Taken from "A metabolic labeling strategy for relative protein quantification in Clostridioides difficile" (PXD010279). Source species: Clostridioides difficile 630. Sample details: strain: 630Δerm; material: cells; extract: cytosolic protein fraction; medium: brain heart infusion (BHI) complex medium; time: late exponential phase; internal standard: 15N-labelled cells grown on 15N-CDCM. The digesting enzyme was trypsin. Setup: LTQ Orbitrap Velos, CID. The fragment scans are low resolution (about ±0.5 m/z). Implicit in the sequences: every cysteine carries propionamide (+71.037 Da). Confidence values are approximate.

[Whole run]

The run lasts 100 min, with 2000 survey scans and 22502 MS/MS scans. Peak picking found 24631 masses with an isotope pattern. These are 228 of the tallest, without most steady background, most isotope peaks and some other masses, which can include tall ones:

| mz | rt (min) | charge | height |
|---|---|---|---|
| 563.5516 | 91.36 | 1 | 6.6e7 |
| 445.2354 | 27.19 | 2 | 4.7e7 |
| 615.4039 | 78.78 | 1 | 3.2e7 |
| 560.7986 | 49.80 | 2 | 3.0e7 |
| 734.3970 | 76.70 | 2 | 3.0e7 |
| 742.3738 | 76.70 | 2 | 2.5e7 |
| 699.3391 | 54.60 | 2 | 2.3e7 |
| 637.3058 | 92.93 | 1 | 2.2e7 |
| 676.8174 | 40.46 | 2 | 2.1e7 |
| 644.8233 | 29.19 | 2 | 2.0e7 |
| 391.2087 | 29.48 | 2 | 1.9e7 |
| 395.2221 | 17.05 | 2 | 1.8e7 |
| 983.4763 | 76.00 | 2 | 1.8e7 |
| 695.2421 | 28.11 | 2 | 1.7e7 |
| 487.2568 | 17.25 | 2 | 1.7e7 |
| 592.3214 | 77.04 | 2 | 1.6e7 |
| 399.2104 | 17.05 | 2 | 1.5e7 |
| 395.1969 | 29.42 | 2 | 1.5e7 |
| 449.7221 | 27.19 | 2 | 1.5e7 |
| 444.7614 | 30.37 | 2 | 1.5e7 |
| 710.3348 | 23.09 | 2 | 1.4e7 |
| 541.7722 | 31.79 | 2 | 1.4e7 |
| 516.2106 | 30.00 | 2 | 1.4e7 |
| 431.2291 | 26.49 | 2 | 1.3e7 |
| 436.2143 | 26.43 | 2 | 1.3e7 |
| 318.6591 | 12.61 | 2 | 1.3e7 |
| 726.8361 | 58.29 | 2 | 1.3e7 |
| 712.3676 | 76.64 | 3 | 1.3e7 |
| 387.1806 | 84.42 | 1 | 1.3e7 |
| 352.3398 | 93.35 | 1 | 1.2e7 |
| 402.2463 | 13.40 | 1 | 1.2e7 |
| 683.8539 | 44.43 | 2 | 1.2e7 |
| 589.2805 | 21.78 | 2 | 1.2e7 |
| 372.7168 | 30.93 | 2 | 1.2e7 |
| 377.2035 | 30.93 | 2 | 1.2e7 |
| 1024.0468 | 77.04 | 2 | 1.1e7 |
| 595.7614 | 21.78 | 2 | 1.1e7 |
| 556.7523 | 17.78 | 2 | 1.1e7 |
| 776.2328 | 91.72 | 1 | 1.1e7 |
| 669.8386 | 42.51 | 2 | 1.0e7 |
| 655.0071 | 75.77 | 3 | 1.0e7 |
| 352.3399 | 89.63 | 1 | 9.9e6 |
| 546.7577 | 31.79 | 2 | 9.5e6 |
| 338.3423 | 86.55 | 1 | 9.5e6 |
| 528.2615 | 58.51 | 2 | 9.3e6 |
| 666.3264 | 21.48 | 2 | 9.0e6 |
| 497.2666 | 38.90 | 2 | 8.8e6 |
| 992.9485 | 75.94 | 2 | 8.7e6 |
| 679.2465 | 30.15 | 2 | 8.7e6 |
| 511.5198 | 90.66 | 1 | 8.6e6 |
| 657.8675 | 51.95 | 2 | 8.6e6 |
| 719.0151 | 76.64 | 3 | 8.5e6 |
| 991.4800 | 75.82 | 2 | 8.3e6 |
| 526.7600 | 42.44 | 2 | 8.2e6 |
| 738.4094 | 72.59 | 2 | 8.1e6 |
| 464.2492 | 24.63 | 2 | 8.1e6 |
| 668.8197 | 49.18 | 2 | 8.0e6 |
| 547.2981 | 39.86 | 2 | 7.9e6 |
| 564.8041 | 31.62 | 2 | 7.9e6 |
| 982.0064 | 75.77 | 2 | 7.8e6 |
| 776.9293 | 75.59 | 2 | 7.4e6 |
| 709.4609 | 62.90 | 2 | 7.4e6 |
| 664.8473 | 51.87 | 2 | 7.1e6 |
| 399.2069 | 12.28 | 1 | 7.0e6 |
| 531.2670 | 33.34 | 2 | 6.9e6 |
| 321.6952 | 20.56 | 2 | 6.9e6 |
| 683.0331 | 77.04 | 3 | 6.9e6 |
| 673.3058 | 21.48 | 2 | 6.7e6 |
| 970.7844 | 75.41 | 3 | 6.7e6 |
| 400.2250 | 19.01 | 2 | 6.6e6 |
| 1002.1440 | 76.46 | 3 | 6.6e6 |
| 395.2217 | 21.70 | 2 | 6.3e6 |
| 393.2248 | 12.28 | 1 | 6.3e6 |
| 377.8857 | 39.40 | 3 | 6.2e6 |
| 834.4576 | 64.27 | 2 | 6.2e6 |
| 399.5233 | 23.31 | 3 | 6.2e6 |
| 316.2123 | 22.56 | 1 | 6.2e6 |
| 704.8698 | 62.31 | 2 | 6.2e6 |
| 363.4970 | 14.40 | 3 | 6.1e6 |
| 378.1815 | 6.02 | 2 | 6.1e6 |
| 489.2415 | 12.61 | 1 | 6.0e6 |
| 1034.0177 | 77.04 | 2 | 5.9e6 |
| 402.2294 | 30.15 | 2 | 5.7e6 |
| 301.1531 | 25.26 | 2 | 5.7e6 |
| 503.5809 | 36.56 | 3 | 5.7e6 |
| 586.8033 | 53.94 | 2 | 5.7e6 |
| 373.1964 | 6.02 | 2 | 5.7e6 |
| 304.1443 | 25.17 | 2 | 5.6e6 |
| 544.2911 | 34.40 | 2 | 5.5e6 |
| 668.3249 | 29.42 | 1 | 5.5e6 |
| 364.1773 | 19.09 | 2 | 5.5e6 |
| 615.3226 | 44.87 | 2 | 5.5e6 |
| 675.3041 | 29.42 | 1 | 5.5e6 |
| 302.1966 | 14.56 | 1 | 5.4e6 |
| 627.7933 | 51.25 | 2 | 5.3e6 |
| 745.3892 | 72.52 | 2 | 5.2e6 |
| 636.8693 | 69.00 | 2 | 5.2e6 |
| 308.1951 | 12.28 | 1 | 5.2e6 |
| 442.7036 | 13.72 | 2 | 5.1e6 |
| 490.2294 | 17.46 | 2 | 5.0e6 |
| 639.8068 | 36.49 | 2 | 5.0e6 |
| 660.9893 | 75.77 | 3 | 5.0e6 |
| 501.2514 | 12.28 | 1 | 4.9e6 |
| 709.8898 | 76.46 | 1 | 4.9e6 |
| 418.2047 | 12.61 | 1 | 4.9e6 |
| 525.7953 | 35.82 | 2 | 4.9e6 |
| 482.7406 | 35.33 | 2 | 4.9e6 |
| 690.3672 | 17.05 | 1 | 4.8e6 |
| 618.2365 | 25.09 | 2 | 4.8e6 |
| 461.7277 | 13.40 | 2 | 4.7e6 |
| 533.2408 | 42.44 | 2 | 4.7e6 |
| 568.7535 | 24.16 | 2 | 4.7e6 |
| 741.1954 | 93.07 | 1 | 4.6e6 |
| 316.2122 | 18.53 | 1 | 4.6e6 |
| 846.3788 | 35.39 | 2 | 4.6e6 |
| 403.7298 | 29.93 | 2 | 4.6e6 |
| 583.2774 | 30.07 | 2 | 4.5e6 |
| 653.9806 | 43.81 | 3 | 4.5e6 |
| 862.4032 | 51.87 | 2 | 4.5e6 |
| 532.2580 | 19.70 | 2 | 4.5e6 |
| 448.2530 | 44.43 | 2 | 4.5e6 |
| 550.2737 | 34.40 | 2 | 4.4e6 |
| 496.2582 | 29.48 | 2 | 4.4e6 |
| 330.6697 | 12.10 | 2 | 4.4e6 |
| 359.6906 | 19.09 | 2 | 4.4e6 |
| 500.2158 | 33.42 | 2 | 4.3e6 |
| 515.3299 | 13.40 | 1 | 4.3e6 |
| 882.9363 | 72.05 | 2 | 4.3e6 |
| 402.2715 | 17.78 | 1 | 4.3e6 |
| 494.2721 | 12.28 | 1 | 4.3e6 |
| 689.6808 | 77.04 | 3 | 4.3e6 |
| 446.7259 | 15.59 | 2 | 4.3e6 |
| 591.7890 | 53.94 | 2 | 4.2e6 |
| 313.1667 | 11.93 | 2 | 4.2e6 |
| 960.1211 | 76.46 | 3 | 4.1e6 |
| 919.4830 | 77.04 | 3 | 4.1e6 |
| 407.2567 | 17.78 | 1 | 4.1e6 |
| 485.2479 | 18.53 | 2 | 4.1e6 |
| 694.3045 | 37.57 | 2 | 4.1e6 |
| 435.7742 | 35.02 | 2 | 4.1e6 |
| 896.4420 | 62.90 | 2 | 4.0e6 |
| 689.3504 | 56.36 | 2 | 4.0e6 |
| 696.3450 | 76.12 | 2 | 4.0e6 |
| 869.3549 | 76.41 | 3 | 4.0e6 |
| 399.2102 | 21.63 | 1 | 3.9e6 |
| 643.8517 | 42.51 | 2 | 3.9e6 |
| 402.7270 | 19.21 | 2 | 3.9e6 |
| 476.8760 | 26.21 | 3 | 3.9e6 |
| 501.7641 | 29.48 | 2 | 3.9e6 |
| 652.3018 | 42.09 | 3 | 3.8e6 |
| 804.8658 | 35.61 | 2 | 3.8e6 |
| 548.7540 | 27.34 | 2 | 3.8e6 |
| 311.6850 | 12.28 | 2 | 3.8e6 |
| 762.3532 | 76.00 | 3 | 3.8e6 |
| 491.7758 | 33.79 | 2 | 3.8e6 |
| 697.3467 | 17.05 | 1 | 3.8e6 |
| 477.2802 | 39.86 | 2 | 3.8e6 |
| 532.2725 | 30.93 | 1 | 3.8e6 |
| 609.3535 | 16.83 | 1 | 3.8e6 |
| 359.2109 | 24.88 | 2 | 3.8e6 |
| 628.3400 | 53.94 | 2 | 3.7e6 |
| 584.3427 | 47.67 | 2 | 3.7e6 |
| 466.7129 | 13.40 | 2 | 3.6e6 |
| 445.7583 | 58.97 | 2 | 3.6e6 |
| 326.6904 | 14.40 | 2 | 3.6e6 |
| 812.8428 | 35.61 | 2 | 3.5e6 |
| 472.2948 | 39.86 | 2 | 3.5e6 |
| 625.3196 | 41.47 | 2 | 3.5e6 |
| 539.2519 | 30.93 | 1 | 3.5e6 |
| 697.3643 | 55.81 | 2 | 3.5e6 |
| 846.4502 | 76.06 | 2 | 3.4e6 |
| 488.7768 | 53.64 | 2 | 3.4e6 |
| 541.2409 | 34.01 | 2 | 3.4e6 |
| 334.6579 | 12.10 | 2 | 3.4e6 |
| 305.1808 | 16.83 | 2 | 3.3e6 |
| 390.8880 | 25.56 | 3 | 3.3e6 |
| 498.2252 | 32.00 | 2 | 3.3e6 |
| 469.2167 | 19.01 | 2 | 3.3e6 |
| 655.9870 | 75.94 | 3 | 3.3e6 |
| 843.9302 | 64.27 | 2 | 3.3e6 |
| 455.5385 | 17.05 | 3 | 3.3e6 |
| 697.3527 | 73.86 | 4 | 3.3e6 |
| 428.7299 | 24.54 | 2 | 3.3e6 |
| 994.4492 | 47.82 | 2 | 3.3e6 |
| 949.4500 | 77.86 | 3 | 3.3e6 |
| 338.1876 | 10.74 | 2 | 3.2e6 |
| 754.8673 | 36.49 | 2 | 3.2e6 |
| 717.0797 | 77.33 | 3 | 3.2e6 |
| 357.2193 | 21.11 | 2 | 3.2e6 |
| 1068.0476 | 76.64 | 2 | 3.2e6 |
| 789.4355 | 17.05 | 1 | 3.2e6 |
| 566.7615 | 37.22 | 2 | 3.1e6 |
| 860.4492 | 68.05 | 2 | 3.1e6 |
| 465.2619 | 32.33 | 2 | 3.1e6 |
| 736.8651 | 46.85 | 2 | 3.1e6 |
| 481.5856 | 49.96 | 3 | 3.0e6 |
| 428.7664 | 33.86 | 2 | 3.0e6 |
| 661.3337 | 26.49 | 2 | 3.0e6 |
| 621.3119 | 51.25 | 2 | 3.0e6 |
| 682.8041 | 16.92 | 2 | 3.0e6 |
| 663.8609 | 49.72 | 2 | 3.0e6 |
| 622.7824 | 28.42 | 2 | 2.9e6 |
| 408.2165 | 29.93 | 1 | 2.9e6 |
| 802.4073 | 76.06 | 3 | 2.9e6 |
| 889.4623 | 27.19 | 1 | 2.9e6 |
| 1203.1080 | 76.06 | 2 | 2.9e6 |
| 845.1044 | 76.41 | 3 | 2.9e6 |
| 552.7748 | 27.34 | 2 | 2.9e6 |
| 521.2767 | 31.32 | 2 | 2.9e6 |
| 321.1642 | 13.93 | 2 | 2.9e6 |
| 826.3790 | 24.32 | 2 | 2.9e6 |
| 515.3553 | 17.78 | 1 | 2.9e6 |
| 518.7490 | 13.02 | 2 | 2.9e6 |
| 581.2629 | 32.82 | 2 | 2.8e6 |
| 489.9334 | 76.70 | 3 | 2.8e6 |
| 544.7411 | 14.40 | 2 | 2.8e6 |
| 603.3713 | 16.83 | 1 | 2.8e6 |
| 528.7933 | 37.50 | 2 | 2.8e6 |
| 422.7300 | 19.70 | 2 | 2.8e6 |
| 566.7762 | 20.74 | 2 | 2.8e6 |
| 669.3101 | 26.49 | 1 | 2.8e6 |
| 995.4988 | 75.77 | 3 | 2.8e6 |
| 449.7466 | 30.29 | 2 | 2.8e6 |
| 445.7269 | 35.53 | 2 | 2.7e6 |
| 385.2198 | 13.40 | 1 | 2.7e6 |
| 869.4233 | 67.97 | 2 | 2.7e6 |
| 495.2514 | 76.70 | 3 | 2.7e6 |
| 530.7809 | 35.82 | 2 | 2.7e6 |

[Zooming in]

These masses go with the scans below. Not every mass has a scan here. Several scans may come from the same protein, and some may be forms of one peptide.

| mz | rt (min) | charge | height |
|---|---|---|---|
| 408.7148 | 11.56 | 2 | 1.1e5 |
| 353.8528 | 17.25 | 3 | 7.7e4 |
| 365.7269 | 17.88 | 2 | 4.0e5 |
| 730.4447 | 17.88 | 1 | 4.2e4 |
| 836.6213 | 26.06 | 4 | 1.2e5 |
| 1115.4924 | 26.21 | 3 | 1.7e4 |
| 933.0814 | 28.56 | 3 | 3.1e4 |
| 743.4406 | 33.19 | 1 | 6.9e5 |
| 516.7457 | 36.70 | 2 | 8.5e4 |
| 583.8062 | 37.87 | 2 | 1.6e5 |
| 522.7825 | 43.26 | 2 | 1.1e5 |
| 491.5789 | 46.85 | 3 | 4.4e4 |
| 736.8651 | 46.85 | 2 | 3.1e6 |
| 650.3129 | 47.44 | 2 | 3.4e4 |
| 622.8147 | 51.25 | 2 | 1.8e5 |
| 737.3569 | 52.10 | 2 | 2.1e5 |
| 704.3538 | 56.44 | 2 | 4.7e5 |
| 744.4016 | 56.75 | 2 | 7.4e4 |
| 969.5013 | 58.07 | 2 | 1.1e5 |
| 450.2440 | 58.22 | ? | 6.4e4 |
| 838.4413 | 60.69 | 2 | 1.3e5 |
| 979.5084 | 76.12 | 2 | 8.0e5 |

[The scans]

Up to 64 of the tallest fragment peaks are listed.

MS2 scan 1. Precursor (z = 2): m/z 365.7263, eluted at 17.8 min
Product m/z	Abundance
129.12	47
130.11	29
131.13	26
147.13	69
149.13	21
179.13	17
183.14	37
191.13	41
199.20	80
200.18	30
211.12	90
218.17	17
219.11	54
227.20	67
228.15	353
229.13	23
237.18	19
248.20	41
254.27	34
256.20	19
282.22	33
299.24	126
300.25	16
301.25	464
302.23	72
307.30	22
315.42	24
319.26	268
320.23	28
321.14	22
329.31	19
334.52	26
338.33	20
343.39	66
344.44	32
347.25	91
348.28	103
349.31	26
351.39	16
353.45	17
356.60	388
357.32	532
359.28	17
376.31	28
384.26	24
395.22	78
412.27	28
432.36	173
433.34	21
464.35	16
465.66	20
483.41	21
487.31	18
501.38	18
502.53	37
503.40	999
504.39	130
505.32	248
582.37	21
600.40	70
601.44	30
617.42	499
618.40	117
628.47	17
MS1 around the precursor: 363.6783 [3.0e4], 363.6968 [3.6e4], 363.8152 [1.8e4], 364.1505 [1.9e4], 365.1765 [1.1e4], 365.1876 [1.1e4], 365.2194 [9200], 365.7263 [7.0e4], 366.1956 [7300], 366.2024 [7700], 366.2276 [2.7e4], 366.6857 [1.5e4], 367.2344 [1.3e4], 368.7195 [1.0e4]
Fragment matches: 147.13 [y1]; 248.20 [y2]; 319.26 [y3]; 432.36 [y4]; 503.40 [y5]; 617.42 [y6]; 228.15 [b2]; 299.24 [b3]; 412.27 [b4]; 483.41 [b5]; 129.12 [y1-H2O]; 301.25 [y3-H2O]; 600.40 [y6-NH3]; 211.12 [b2-NH3]; 282.22 [b3-NH3]; 395.22 [b4-NH3]; 356.60 [parent-H2O^2+]; 433.34 [y4 isotope]; 504.39 [y5 isotope]; 601.44 [y6-NH3 isotope]; 618.40 [y6 isotope]
Peptide candidates:
* INAIATK: 99%
Protein: Formate--tetrahydrofolate ligase (fhs, Q189R2)

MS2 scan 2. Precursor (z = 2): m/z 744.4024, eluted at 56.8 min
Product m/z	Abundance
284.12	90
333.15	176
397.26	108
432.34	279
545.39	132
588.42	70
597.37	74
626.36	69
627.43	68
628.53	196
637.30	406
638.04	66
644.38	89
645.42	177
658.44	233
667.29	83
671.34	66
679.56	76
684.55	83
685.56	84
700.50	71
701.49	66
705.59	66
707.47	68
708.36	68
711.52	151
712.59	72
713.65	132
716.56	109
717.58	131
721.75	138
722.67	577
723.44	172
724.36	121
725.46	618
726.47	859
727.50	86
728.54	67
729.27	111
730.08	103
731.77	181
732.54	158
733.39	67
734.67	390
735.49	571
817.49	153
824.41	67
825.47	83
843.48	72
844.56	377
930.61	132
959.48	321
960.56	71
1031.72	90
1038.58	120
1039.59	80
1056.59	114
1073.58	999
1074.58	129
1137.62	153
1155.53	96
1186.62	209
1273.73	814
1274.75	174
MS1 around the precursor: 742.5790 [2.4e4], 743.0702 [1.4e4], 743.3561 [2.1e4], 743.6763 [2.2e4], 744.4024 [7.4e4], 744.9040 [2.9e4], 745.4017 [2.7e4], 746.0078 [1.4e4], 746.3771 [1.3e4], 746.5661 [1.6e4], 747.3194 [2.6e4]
Fragment matches: 333.15 [y3]; 432.34 [y4]; 545.39 [y5]; 658.44 [y6]; 844.56 [y8]; 959.48 [y9]; 1073.58 [y10]; 1186.62 [y11]; 1273.73 [y12]; 637.30 [y12^2+]; 644.38 [b6]; 1056.59 [b10]; 1155.53 [b11]; 628.53 [y12-H2O^2+]; 284.12 [b3-H2O]; 397.26 [b4-H2O]; 626.36 [b6-H2O]; 1038.58 [b10-H2O]; 1137.62 [b11-H2O]; 735.49 [parent-H2O^2+]; 960.56 [y9 isotope]; 1074.58 [y10 isotope]; 1274.75 [y12 isotope]
Peptide candidates:
* TLSINDGELIVGEK: 99%
Protein: Trans-4-hydroxy-L-proline dehydratase (pflD, A0A031WDE4)

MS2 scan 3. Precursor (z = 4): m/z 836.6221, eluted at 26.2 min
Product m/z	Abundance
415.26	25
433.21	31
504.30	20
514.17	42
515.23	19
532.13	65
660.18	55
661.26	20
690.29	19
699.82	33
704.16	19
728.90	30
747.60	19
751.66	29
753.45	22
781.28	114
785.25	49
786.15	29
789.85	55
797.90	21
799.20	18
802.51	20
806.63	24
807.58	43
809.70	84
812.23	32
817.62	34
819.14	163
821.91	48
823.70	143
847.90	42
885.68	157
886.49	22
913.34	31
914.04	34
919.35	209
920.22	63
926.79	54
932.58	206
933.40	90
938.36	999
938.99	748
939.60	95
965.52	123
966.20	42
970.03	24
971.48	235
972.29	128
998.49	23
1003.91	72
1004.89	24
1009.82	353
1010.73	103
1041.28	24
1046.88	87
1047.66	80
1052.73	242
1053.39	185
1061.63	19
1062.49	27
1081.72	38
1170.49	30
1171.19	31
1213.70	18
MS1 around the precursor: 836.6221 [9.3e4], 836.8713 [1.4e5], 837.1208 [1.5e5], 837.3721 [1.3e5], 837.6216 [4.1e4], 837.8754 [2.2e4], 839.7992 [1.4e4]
Fragment matches: 965.52 [y9]; 1062.49 [y10]; 809.70 [y23^3+]; 885.68 [y25^3+]; 919.35 [y26^3+]; 938.36 [y27^3+]; 971.48 [y28^3+]; 1009.82 [y29^3+]; 1052.73 [y30^3+]; 433.21 [b4]; 532.13 [b5]; 690.29 [b7]; 514.17 [b5-H2O]; 515.23 [b5-H2O isotope]
Peptide candidates:
* TSEDVGTNNSSNSNSTNNSDKKPSSEESIEGK: 99%
Protein: SH3-domain protein (CD630_11350, Q18AZ7)

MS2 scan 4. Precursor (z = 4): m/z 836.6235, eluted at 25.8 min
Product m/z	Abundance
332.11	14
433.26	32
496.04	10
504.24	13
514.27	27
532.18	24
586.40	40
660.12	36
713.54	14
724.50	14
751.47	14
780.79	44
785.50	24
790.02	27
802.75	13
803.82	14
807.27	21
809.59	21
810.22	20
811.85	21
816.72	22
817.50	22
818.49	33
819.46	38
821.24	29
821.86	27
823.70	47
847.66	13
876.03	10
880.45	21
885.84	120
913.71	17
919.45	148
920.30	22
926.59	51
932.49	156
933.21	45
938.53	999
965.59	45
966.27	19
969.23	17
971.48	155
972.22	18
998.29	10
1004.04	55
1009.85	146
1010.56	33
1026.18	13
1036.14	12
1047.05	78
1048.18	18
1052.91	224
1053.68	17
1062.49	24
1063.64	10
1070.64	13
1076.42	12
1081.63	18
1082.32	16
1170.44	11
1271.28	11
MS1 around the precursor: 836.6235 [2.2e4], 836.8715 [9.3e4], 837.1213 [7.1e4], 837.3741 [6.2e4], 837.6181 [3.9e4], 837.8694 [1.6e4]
The same precursor as scan 3 and at about the same time. The peaks in common include that scan's y9, y10, y25^3+, y26^3+, y27^3+, y28^3+, y29^3+ and y30^3+.
Fragment matches: 965.59 [y9]; 1062.49 [y10]; 660.12 [y12^2+]; 885.84 [y25^3+]; 919.45 [y26^3+]; 938.53 [y27^3+]; 971.48 [y28^3+]; 1009.85 [y29^3+]; 1052.91 [y30^3+]; 433.26 [b4]; 532.18 [b5]; 514.27 [b5-H2O]; 1063.64 [y10 isotope]
Peptide candidates:
* TSEDVGTNNSSNSNSTNNSDKKPSSEESIEGK: 99%
Protein: SH3-domain protein (CD630_11350, Q18AZ7)

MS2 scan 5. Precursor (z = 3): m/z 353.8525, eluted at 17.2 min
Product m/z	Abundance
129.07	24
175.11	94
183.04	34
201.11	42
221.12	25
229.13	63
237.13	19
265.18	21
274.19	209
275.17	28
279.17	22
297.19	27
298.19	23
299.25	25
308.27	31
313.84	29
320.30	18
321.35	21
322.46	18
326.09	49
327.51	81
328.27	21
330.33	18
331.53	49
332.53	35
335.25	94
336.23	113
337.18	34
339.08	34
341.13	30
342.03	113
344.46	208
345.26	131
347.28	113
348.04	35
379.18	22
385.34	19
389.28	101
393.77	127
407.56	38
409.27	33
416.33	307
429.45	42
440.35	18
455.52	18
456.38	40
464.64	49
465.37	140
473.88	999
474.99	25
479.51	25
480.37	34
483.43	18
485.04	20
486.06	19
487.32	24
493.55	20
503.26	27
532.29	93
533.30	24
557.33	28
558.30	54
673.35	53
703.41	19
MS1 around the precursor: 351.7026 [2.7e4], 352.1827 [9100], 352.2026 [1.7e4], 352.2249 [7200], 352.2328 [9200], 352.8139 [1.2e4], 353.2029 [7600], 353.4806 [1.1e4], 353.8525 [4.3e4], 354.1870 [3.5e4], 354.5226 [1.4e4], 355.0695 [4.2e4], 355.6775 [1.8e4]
Fragment matches: 175.11 [y1]; 274.19 [y2]; 389.28 [y3]; 503.26 [y4]; 703.41 [y6]; 416.33 [y7^2+]; 473.88 [y8^2+]; 229.13 [b2]; 557.33 [b5]; 336.23 [b6^2+]; 393.77 [b7^2+]; 201.11 [a2]
Peptide candidates:
* LDKEANDVR: 99%
Protein: Acetate kinase (ackA, Q18B36)

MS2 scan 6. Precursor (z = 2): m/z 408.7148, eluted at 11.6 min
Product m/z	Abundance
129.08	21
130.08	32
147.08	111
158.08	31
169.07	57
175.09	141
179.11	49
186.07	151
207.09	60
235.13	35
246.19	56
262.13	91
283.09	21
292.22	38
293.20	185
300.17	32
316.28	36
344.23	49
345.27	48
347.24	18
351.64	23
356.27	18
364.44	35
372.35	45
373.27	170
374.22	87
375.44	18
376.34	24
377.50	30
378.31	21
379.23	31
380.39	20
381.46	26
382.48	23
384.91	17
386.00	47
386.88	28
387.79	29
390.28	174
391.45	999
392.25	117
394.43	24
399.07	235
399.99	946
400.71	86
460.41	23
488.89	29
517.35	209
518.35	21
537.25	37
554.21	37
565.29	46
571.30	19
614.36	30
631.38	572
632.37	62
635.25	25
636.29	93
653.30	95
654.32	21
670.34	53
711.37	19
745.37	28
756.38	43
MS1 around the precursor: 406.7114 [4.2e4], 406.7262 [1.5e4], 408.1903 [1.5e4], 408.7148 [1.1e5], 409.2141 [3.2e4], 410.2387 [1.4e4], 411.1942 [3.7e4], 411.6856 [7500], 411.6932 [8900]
Fragment matches: 147.08 [y1]; 246.19 [y2]; 345.27 [y3]; 517.35 [y5]; 631.38 [y6]; 745.37 [y7]; 373.27 [y7^2+]; 186.07 [b2]; 300.17 [b3]; 571.30 [b6]; 670.34 [b7]; 129.08 [y1-H2O]; 130.08 [y1-NH3]; 614.36 [y6-NH3]; 169.07 [b2-NH3]; 283.09 [b3-NH3]; 554.21 [b6-NH3]; 653.30 [b7-NH3]; 158.08 [a2]; 399.99 [parent-H2O^2+]; 518.35 [y5 isotope]; 632.37 [y6 isotope]; 654.32 [b7-NH3 isotope]
Peptide candidates:
* ANNGDVVK: 99%
Protein: SH3-domain protein (CD630_11350, Q18AZ7)

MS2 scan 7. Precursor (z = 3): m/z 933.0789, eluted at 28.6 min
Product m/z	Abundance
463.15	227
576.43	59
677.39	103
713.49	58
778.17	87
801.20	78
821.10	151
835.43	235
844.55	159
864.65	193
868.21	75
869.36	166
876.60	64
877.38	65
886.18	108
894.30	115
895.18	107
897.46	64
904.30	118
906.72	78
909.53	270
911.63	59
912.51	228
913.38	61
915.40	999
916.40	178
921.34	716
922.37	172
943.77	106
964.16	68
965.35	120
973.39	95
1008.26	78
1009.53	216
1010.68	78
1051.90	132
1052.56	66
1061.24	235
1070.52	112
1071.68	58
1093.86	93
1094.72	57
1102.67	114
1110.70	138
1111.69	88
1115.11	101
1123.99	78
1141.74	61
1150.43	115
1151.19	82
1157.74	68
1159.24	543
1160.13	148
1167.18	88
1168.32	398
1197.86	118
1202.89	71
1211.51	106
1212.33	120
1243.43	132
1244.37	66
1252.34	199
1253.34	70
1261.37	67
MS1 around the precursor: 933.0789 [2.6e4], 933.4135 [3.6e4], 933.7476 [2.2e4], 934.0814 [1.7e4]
Fragment matches: 463.15 [y5]; 576.43 [y6]; 677.39 [y7]; 835.43 [y9]; 1009.53 [y11]; 1110.70 [y12]; 713.49 [y15^2+]; 821.10 [y17^2+]; 864.65 [y18^2+]; 915.40 [y19^2+]; 943.77 [y20^2+]; 1008.26 [y21^2+]; 1167.18 [y25^2+]; 1261.37 [y27^2+]; 912.51 [b9]; 1070.52 [b11]; 844.55 [b17^2+]; 1061.24 [b22^2+]; 1168.32 [b24^2+]; 1211.51 [b25^2+]; 1102.67 [b23-H2O^2+]; 1159.24 [b24-H2O^2+]; 1051.90 [y22^2+ or b22-H2O^2+]; 913.38 [b9 isotope]; 1071.68 [b11 isotope]
Peptide candidates:
* YISTSGSSEGTSSQNNSTSSGTTISGN(+0.98)GK: 95%
Protein: SH3-domain protein (CD630_11350, Q18AZ7)

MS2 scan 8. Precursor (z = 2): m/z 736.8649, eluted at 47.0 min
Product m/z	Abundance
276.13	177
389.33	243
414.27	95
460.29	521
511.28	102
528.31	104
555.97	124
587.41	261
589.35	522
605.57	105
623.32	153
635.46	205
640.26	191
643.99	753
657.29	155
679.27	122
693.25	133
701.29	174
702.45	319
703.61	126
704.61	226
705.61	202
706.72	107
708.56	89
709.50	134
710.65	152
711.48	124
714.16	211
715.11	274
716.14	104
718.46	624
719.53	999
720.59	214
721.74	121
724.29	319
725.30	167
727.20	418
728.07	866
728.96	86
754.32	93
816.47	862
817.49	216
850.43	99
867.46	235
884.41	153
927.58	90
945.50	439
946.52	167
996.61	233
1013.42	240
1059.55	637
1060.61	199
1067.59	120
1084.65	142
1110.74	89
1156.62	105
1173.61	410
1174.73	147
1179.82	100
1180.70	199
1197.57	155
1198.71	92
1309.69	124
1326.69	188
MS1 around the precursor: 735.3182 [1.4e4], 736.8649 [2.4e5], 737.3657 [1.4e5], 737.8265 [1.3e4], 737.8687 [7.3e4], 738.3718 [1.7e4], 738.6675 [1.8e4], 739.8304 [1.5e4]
Fragment matches: 276.13 [y2]; 389.33 [y3]; 460.29 [y4]; 589.35 [y5]; 702.45 [y6]; 816.47 [y7]; 945.50 [y8]; 1059.55 [y9]; 1173.61 [y10]; 587.41 [y10^2+]; 643.99 [y11^2+]; 414.27 [b4]; 528.31 [b5]; 657.29 [b6]; 884.41 [b8]; 1013.42 [b9]; 1084.65 [b10]; 1197.57 [b11]; 1326.69 [b12]; 511.28 [b5-NH3]; 640.26 [b6-NH3]; 754.32 [b7-NH3]; 867.46 [b8-NH3]; 1309.69 [b12-NH3]; 728.07 [parent-H2O^2+]; 703.61 [y6 isotope]; 817.49 [y7 isotope]; 946.52 [y8 isotope]; 1060.61 [y9 isotope]; 1174.73 [y10 isotope]; 1198.71 [b11 isotope]
Peptide candidates:
* ADLNNENLEALEK: 99%
Protein: Formate--tetrahydrofolate ligase (fhs, Q189R2)

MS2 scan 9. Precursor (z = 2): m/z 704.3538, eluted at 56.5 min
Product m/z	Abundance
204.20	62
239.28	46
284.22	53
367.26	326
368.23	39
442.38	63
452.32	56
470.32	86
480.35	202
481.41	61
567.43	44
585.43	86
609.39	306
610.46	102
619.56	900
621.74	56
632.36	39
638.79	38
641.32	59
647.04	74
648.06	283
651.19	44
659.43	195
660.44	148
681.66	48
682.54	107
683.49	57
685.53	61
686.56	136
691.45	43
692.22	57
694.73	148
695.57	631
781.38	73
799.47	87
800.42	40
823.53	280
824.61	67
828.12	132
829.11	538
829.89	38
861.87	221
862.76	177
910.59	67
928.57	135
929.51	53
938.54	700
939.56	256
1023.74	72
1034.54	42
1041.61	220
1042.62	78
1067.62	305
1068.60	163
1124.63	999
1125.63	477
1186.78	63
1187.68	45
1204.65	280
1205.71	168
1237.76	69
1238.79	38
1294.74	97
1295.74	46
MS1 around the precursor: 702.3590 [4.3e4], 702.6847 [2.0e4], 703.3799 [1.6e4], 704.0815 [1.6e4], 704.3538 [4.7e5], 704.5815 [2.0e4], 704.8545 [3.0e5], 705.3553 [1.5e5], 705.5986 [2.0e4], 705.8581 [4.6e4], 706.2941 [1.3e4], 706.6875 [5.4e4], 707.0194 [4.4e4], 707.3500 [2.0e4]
Fragment matches: 204.20 [y2]; 367.26 [y3]; 480.35 [y4]; 609.39 [y5]; 823.53 [y7]; 938.54 [y8]; 1067.62 [y9]; 1124.63 [y10]; 1237.76 [y11]; 619.56 [y11^2+]; 1294.74 [y12]; 648.06 [y12^2+]; 284.22 [b3]; 470.32 [b5]; 585.43 [b6]; 799.47 [b8]; 928.57 [b9]; 1041.61 [b10]; 1204.65 [b11]; 691.45 [y6-NH3]; 452.32 [b5-H2O]; 567.43 [b6-H2O]; 781.38 [b8-H2O]; 910.59 [b9-H2O]; 1186.78 [b11-H2O]; 442.38 [a5]; 695.57 [parent-H2O^2+]; 368.23 [y3 isotope]; 481.41 [y4 isotope]; 610.46 [y5 isotope]; 800.42 [b8 isotope]; 824.61 [y7 isotope]; 929.51 [b9 isotope]; 939.56 [y8 isotope]; 1042.62 [b10 isotope]; 1068.60 [y9 isotope]; 1125.63 [y10 isotope]; 1187.68 [b11-H2O isotope]; 1205.71 [b11 isotope]; 1238.79 [y11 isotope]; 1295.74 [y12 isotope]
Peptide candidates:
* LGLGEDDVELYGK: 99%
Protein: Formate--tetrahydrofolate ligase (fhs, Q189R2)

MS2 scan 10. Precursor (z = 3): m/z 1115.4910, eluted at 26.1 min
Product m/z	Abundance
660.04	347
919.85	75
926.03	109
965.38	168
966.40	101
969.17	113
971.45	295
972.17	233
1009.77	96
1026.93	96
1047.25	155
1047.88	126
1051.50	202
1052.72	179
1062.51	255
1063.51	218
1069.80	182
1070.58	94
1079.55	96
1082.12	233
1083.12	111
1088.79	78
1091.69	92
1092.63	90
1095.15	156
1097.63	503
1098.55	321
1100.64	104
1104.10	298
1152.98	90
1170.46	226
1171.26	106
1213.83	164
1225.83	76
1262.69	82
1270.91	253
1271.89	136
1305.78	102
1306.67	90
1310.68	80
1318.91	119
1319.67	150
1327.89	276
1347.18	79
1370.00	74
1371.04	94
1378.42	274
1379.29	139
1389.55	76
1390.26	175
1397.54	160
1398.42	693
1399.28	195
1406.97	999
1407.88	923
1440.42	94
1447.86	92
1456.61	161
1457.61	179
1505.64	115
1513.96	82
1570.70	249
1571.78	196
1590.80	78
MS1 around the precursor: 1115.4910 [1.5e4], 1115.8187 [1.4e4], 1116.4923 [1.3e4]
Fragment matches: 965.38 [y9]; 1062.51 [y10]; 660.04 [y12^2+]; 926.03 [y17^2+]; 1026.93 [y19^2+]; 1170.46 [y22^2+]; 919.85 [y26^3+]; 1456.61 [y28^2+]; 1082.12 [y31^3+]; 1389.55 [b14-H2O]; 1590.80 [b31-H2O^2+]; 1406.97 [b27^2+ or y27^2+]; 966.40 [y9 isotope]; 1063.51 [y10 isotope]
Peptide candidates:
* TSEDVGTNNSSNSNSTN(+0.98)NSDKKPSSEESIEGK: 30%
* TSEDVGTNNSSNSNSTNN(+0.98)SDKKPSSEESIEGK: 25%
* TSEDVGTNNSSNSN(+0.98)STNNSDKKPSSEESIEGK: 10%
Positional isomers that this scan does not fully resolve.
Protein: SH3-domain protein (CD630_11350, Q18AZ7), if the peptide is right

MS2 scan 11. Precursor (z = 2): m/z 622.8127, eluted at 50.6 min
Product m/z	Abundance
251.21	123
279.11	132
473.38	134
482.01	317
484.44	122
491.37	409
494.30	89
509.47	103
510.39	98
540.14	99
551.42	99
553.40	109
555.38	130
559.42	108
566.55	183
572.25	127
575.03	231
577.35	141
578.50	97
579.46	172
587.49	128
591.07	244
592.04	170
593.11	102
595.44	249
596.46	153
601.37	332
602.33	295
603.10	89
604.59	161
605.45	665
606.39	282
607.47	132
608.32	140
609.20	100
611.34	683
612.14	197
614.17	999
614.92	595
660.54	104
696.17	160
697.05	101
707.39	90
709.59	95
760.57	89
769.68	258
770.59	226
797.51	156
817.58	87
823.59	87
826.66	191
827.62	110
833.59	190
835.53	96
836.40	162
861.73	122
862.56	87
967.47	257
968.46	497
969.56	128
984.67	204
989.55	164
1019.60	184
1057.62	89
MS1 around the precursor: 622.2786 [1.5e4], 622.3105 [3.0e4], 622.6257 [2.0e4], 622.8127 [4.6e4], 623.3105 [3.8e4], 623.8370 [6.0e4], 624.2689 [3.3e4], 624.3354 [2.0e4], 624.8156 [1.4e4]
Fragment matches: none made
Peptide candidates: no peptide assigned

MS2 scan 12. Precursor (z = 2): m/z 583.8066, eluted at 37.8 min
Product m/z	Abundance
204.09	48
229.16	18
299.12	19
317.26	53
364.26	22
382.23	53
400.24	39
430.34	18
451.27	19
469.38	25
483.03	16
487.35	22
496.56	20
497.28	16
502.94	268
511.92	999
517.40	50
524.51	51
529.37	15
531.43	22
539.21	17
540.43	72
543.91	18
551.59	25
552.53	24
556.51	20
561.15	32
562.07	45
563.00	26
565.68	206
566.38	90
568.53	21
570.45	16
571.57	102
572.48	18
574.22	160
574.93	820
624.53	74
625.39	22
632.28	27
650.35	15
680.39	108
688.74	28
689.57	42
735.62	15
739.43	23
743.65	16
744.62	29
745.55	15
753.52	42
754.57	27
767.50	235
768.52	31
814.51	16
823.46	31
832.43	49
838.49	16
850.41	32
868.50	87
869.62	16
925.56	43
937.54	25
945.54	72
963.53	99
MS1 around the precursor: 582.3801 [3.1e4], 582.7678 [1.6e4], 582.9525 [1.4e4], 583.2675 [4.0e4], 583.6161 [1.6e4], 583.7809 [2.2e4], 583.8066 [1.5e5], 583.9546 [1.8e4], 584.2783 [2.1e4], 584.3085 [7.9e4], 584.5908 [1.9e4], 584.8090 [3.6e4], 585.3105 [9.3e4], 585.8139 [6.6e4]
Fragment matches: 204.09 [y2]; 317.26 [y3]; 430.34 [y4]; 517.40 [y5]; 680.39 [y6]; 767.50 [y7]; 868.50 [y8]; 925.56 [y9]; 511.92 [y10^2+]; 540.43 [y11^2+]; 400.24 [b5]; 487.35 [b6]; 650.35 [b7]; 850.41 [b9]; 963.53 [b10]; 502.94 [y10-H2O^2+]; 382.23 [b5-H2O]; 469.38 [b6-H2O]; 632.28 [b7-H2O]; 832.43 [b9-H2O]; 945.54 [b10-H2O]; 574.93 [parent-H2O^2+]; 768.52 [y7 isotope]; 869.62 [y8 isotope]
Peptide candidates:
* SGPGTSYSIIGK: 99%
Protein: SH3-domain protein (CD630_11350, Q18AZ7)

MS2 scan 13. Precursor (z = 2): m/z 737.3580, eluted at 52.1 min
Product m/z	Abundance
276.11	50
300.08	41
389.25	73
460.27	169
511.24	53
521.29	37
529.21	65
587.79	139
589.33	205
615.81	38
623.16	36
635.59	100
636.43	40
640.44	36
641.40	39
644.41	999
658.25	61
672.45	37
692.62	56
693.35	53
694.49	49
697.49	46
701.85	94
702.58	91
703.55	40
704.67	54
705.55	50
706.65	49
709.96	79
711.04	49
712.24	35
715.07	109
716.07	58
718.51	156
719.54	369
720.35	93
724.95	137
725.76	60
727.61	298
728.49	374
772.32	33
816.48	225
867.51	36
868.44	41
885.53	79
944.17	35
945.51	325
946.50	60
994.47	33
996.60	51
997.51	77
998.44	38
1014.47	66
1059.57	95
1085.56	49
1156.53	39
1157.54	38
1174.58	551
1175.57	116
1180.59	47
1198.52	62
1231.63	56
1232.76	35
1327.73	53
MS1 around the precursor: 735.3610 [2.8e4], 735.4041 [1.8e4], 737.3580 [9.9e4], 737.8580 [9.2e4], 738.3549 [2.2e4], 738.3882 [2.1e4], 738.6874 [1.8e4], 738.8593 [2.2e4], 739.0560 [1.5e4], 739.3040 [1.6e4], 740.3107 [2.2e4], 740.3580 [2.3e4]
Relative to scan 8, the neutral mass is about 0.99 Da heavier. Recurring here: scan 8's y3, y4, y5, y7, y8, y9, y10^2+ and y11^2+.
Fragment matches: 276.11 [y2]; 389.25 [y3]; 460.27 [y4]; 589.33 [y5]; 816.48 [y7]; 945.51 [y8]; 1059.57 [y9]; 1174.58 [y10]; 587.79 [y10^2+]; 644.41 [y11^2+]; 701.85 [y12^2+]; 300.08 [b3]; 529.21 [b5]; 658.25 [b6]; 772.32 [b7]; 885.53 [b8]; 1014.47 [b9]; 1085.56 [b10]; 1198.52 [b11]; 1327.73 [b12]; 1156.53 [y10-H2O]; 635.59 [y11-H2O^2+]; 511.24 [b5-H2O]; 867.51 [b8-H2O]; 868.44 [b8-NH3]; 996.60 [b9-H2O]; 997.51 [b9-NH3]; 1180.59 [b11-H2O]; 728.49 [parent-H2O^2+]; 946.50 [y8 isotope]; 998.44 [b9-NH3 isotope]; 1175.57 [y10 isotope]
Peptide candidates:
* ADLN(+0.98)NENLEALEK: 95%
Protein: Formate--tetrahydrofolate ligase (fhs, Q189R2)

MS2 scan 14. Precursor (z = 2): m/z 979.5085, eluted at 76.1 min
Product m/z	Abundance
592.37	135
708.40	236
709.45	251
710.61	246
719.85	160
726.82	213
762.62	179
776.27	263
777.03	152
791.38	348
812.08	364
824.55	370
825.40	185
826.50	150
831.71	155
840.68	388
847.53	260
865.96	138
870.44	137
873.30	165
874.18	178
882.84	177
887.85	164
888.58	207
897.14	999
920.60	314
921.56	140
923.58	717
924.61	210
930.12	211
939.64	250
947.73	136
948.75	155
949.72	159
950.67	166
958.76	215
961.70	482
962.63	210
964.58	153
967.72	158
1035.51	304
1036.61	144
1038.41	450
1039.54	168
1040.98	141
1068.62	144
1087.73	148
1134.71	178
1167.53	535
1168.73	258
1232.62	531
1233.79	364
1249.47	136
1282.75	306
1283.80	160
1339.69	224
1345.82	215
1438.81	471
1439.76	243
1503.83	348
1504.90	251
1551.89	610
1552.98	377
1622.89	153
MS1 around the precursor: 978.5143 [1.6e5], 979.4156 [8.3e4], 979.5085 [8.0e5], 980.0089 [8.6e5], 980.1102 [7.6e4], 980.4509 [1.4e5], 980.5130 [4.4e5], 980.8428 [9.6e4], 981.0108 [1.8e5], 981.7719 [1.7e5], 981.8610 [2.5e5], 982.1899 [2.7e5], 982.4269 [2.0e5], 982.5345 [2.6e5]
Fragment matches: 791.38 [y8]; 920.60 [y9]; 1035.51 [y10]; 1134.71 [y11]; 1249.47 [y12]; 930.12 [y18^2+]; 709.45 [b7]; 824.55 [b8]; 923.58 [b9]; 1038.41 [b10]; 1167.53 [b11]; 1282.75 [b12]; 1339.69 [b13]; 1438.81 [b14]; 1551.89 [b15]; 1622.89 [b16]; 812.08 [b16^2+]; 840.68 [b17^2+]; 897.14 [b18^2+]; 825.40 [b8 isotope]; 921.56 [y9 isotope]; 924.61 [b9 isotope]; 1036.61 [y10 isotope]; 1039.54 [b10 isotope]; 1168.73 [b11 isotope]; 1283.80 [b12 isotope]; 1439.76 [b14 isotope]; 1552.98 [b15 isotope]
Peptide candidates:
* VPAAEKIDVDEN(+0.98)GVIAGLF: 98%
Protein: Formate--tetrahydrofolate ligase (fhs, Q189R2)

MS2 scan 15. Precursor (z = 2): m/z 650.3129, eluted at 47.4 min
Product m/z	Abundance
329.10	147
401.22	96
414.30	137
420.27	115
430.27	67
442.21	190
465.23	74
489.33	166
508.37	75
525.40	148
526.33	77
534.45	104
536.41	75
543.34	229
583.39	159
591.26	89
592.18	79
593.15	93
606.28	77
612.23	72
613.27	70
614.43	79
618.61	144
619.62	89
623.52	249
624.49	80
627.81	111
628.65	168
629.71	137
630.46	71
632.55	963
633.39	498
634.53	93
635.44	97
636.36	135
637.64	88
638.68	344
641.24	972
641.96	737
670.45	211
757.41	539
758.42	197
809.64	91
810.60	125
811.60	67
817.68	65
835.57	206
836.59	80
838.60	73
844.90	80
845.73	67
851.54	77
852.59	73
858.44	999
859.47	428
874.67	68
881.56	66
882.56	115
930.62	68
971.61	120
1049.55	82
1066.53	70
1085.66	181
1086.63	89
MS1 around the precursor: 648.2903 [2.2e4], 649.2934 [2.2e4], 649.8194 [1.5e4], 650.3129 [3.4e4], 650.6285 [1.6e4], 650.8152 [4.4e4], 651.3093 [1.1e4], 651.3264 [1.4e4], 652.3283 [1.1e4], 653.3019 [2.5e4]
Fragment matches: 420.27 [y3]; 583.39 [y4]; 670.45 [y5]; 757.41 [y6]; 858.44 [y7]; 971.61 [y8]; 1085.66 [y9]; 329.10 [b3]; 442.21 [b4]; 543.34 [b5]; 1066.53 [b9]; 525.40 [b5-H2O]; 612.23 [b6-H2O]; 1049.55 [b9-NH3]; 414.30 [a4]; 641.24 [parent-H2O^2+]; 758.42 [y6 isotope]; 859.47 [y7 isotope]; 1086.63 [y9 isotope]
Peptide candidates:
* VDNLTSSYWSK: 99%
Protein: SH3-domain protein (CD630_11350, Q18AZ7)

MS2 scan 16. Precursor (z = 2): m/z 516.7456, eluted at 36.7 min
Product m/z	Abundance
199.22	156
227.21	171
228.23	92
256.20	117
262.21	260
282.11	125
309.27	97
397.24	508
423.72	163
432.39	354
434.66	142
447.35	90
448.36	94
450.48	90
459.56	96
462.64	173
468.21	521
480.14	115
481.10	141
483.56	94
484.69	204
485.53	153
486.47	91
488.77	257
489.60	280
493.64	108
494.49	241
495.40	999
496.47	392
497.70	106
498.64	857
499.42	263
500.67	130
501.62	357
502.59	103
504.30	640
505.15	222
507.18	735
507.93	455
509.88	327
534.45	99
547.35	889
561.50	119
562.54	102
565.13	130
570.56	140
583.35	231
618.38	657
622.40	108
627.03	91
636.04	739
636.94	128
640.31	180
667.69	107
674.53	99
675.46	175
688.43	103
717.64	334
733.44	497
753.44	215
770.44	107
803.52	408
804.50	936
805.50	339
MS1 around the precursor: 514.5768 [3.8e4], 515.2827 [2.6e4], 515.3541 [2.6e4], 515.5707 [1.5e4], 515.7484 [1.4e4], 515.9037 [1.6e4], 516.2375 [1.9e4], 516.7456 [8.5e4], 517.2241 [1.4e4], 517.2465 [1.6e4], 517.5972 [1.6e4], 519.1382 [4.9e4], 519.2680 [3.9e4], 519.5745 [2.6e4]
Fragment matches: 262.21 [y2]; 432.39 [y4]; 547.35 [y5]; 618.38 [y6]; 733.44 [y7]; 282.11 [b3-H2O]; 397.24 [b4-H2O]; 583.35 [b6-H2O]; 640.31 [b7-H2O]; 753.44 [b8-H2O]; 507.93 [parent-H2O^2+]
Peptide candidates:
* EGLDADGLDK: 95%
Protein: Acetate kinase (ackA, Q18B36)

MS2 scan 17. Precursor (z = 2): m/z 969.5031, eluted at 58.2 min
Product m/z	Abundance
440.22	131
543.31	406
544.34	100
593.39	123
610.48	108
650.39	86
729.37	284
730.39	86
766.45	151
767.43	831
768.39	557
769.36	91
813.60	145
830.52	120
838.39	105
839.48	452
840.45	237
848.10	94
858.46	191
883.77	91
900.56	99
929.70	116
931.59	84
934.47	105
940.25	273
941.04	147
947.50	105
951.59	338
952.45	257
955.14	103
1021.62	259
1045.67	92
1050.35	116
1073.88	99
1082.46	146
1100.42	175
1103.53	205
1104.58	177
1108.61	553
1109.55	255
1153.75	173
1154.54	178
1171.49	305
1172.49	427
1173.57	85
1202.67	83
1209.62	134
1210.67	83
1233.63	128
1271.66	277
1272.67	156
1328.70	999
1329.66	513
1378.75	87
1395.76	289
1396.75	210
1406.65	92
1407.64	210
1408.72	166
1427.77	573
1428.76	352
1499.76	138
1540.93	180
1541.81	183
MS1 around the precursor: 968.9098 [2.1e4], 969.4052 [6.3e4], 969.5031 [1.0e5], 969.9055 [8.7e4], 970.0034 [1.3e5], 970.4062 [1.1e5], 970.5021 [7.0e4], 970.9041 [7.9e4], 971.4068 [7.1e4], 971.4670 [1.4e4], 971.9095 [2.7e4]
Fragment matches: 543.31 [y5]; 729.37 [y7]; 858.46 [y8]; 1021.62 [y9]; 1108.61 [y10]; 1271.66 [y11]; 1328.70 [y12]; 1427.77 [y13]; 1540.93 [y14]; 610.48 [b6]; 830.52 [b8]; 1209.62 [b11]; 1395.76 [b13]; 593.39 [b6-NH3]; 650.39 [b7-NH3]; 813.60 [b8-NH3]; 900.56 [b9-NH3]; 1378.75 [b13-NH3]; 544.34 [y5 isotope]; 730.39 [y7 isotope]; 1109.55 [y10 isotope]; 1210.67 [b11 isotope]; 1272.67 [y11 isotope]; 1329.66 [y12 isotope]; 1396.75 [b13 isotope]; 1428.76 [y13 isotope]; 1541.81 [y14 isotope]
Peptide candidates:
* LGNIIVGYSYEGEPVTAR: 99%
Protein: Formate--tetrahydrofolate ligase (fhs, Q189R2)

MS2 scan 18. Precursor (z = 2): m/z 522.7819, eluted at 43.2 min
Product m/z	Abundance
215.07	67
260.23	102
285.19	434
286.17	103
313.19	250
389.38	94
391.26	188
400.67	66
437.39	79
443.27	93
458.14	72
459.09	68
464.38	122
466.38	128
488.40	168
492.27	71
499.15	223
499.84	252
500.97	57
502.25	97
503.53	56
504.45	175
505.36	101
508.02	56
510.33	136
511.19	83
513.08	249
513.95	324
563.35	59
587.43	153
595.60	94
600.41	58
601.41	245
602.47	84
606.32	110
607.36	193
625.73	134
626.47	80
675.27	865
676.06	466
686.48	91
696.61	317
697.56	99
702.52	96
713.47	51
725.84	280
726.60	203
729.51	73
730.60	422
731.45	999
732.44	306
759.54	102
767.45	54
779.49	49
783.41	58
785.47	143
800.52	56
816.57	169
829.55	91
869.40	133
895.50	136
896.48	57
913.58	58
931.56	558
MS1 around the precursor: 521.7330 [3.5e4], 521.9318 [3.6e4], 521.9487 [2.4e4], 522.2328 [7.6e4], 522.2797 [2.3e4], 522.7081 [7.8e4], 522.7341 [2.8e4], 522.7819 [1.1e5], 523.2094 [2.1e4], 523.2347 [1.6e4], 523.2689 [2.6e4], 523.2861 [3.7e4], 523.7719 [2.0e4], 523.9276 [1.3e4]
Fragment matches: 260.23 [y2]; 389.38 [y3]; 488.40 [y4]; 587.43 [y5]; 702.52 [y6]; 759.54 [y7]; 816.57 [y8]; 931.56 [y9]; 466.38 [y9^2+]; 286.17 [b3]; 458.14 [b5]; 785.47 [b8]; 913.58 [y9-H2O]; 767.45 [b8-H2O]; 513.95 [parent-H2O^2+]
Peptide candidates:
* LN(+0.98)GGDVVELK: 99%
Protein: SH3-domain protein (CD630_11350, Q18AZ7)

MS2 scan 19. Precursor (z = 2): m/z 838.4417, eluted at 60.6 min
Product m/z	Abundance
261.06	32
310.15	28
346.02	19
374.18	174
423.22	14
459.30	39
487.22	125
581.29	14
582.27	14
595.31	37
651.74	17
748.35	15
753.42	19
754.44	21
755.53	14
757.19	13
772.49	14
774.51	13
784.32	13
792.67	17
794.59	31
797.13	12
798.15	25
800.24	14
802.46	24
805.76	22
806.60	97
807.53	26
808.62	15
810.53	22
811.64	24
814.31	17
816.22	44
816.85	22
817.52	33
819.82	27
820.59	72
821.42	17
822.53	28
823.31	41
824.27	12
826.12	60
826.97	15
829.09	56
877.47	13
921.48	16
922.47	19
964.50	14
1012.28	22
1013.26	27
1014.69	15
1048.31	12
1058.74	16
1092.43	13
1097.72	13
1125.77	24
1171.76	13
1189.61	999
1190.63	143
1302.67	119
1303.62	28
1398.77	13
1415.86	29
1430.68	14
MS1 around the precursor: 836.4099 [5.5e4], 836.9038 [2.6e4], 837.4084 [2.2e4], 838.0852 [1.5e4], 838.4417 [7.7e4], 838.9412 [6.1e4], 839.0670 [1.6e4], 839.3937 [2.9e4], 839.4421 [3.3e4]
Fragment matches: 748.35 [y6]; 1189.61 [y10]; 595.31 [y10^2+]; 1302.67 [y11]; 1415.86 [y12]; 261.06 [b2]; 374.18 [b3]; 487.22 [b4]; 1430.68 [b12]; 459.30 [a4]; 1190.63 [y10 isotope]; 1303.62 [y11 isotope]
Peptide candidates:
* M(+15.99)LLIPTNEELM(+15.99)IAR: 99%
Protein: Acetate kinase (ackA, Q18B36)

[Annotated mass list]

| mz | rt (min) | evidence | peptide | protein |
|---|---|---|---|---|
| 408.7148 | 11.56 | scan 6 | ANNGDVVK | SH3-domain protein (Q18AZ7) |
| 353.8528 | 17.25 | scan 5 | LDKEANDVR | ackA |
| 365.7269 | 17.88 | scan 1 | INAIATK | fhs |
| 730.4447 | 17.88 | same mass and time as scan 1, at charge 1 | INAIATK | fhs |
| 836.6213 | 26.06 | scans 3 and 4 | TSEDVGTNNSSNSNSTNNSDKKPSSEESIEGK | SH3-domain protein (Q18AZ7) |
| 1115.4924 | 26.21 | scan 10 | TSEDVGTNNSSNSNSTN(+0.98)NSDKKPSSEESIEGK (only a guess) | SH3-domain protein (Q18AZ7), if the peptide is right |
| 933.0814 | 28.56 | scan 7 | YISTSGSSEGTSSQNNSTSSGTTISGN(+0.98)GK | SH3-domain protein (Q18AZ7) |
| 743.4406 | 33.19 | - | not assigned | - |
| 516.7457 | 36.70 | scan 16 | EGLDADGLDK | ackA |
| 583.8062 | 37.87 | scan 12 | SGPGTSYSIIGK | SH3-domain protein (Q18AZ7) |
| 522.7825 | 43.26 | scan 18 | LN(+0.98)GGDVVELK | SH3-domain protein (Q18AZ7) |
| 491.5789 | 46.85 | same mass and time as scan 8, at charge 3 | ADLNNENLEALEK | fhs |
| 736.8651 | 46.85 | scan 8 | ADLNNENLEALEK | fhs |
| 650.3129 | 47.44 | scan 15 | VDNLTSSYWSK | SH3-domain protein (Q18AZ7) |
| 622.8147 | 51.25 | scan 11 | not assigned | - |
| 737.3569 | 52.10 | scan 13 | ADLN(+0.98)NENLEALEK | fhs |
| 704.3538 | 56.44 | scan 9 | LGLGEDDVELYGK | fhs |
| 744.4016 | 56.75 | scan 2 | TLSINDGELIVGEK | pflD |
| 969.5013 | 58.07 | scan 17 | LGNIIVGYSYEGEPVTAR | fhs |
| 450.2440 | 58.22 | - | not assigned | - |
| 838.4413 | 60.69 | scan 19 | M(+15.99)LLIPTNEELM(+15.99)IAR | ackA |
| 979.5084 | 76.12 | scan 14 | VPAAEKIDVDEN(+0.98)GVIAGLF | fhs |

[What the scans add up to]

- Scans 1, 8, 9, 13, 14 and 17: 5 peptides of Formate--tetrahydrofolate ligase (fhs, Q189R2). These scans cover residues 25-37, 220-237, 344-356, 450-456 and 540-558 of its 558 residues.
- Scans 3, 4, 6, 7, 12, 15 and 18: 6 peptides of SH3-domain protein (CD630_11350, Q18AZ7). These scans cover residues 90-118, 141-148, 177-208, 222-243 and 412-422 of its 431 residues. Scan 10 may belong here too.
- Scans 5, 16 and 19: 3 peptides of Acetate kinase (ackA, Q18B36). These scans cover residues 258-267, 355-363 and 378-391 of its 398 residues.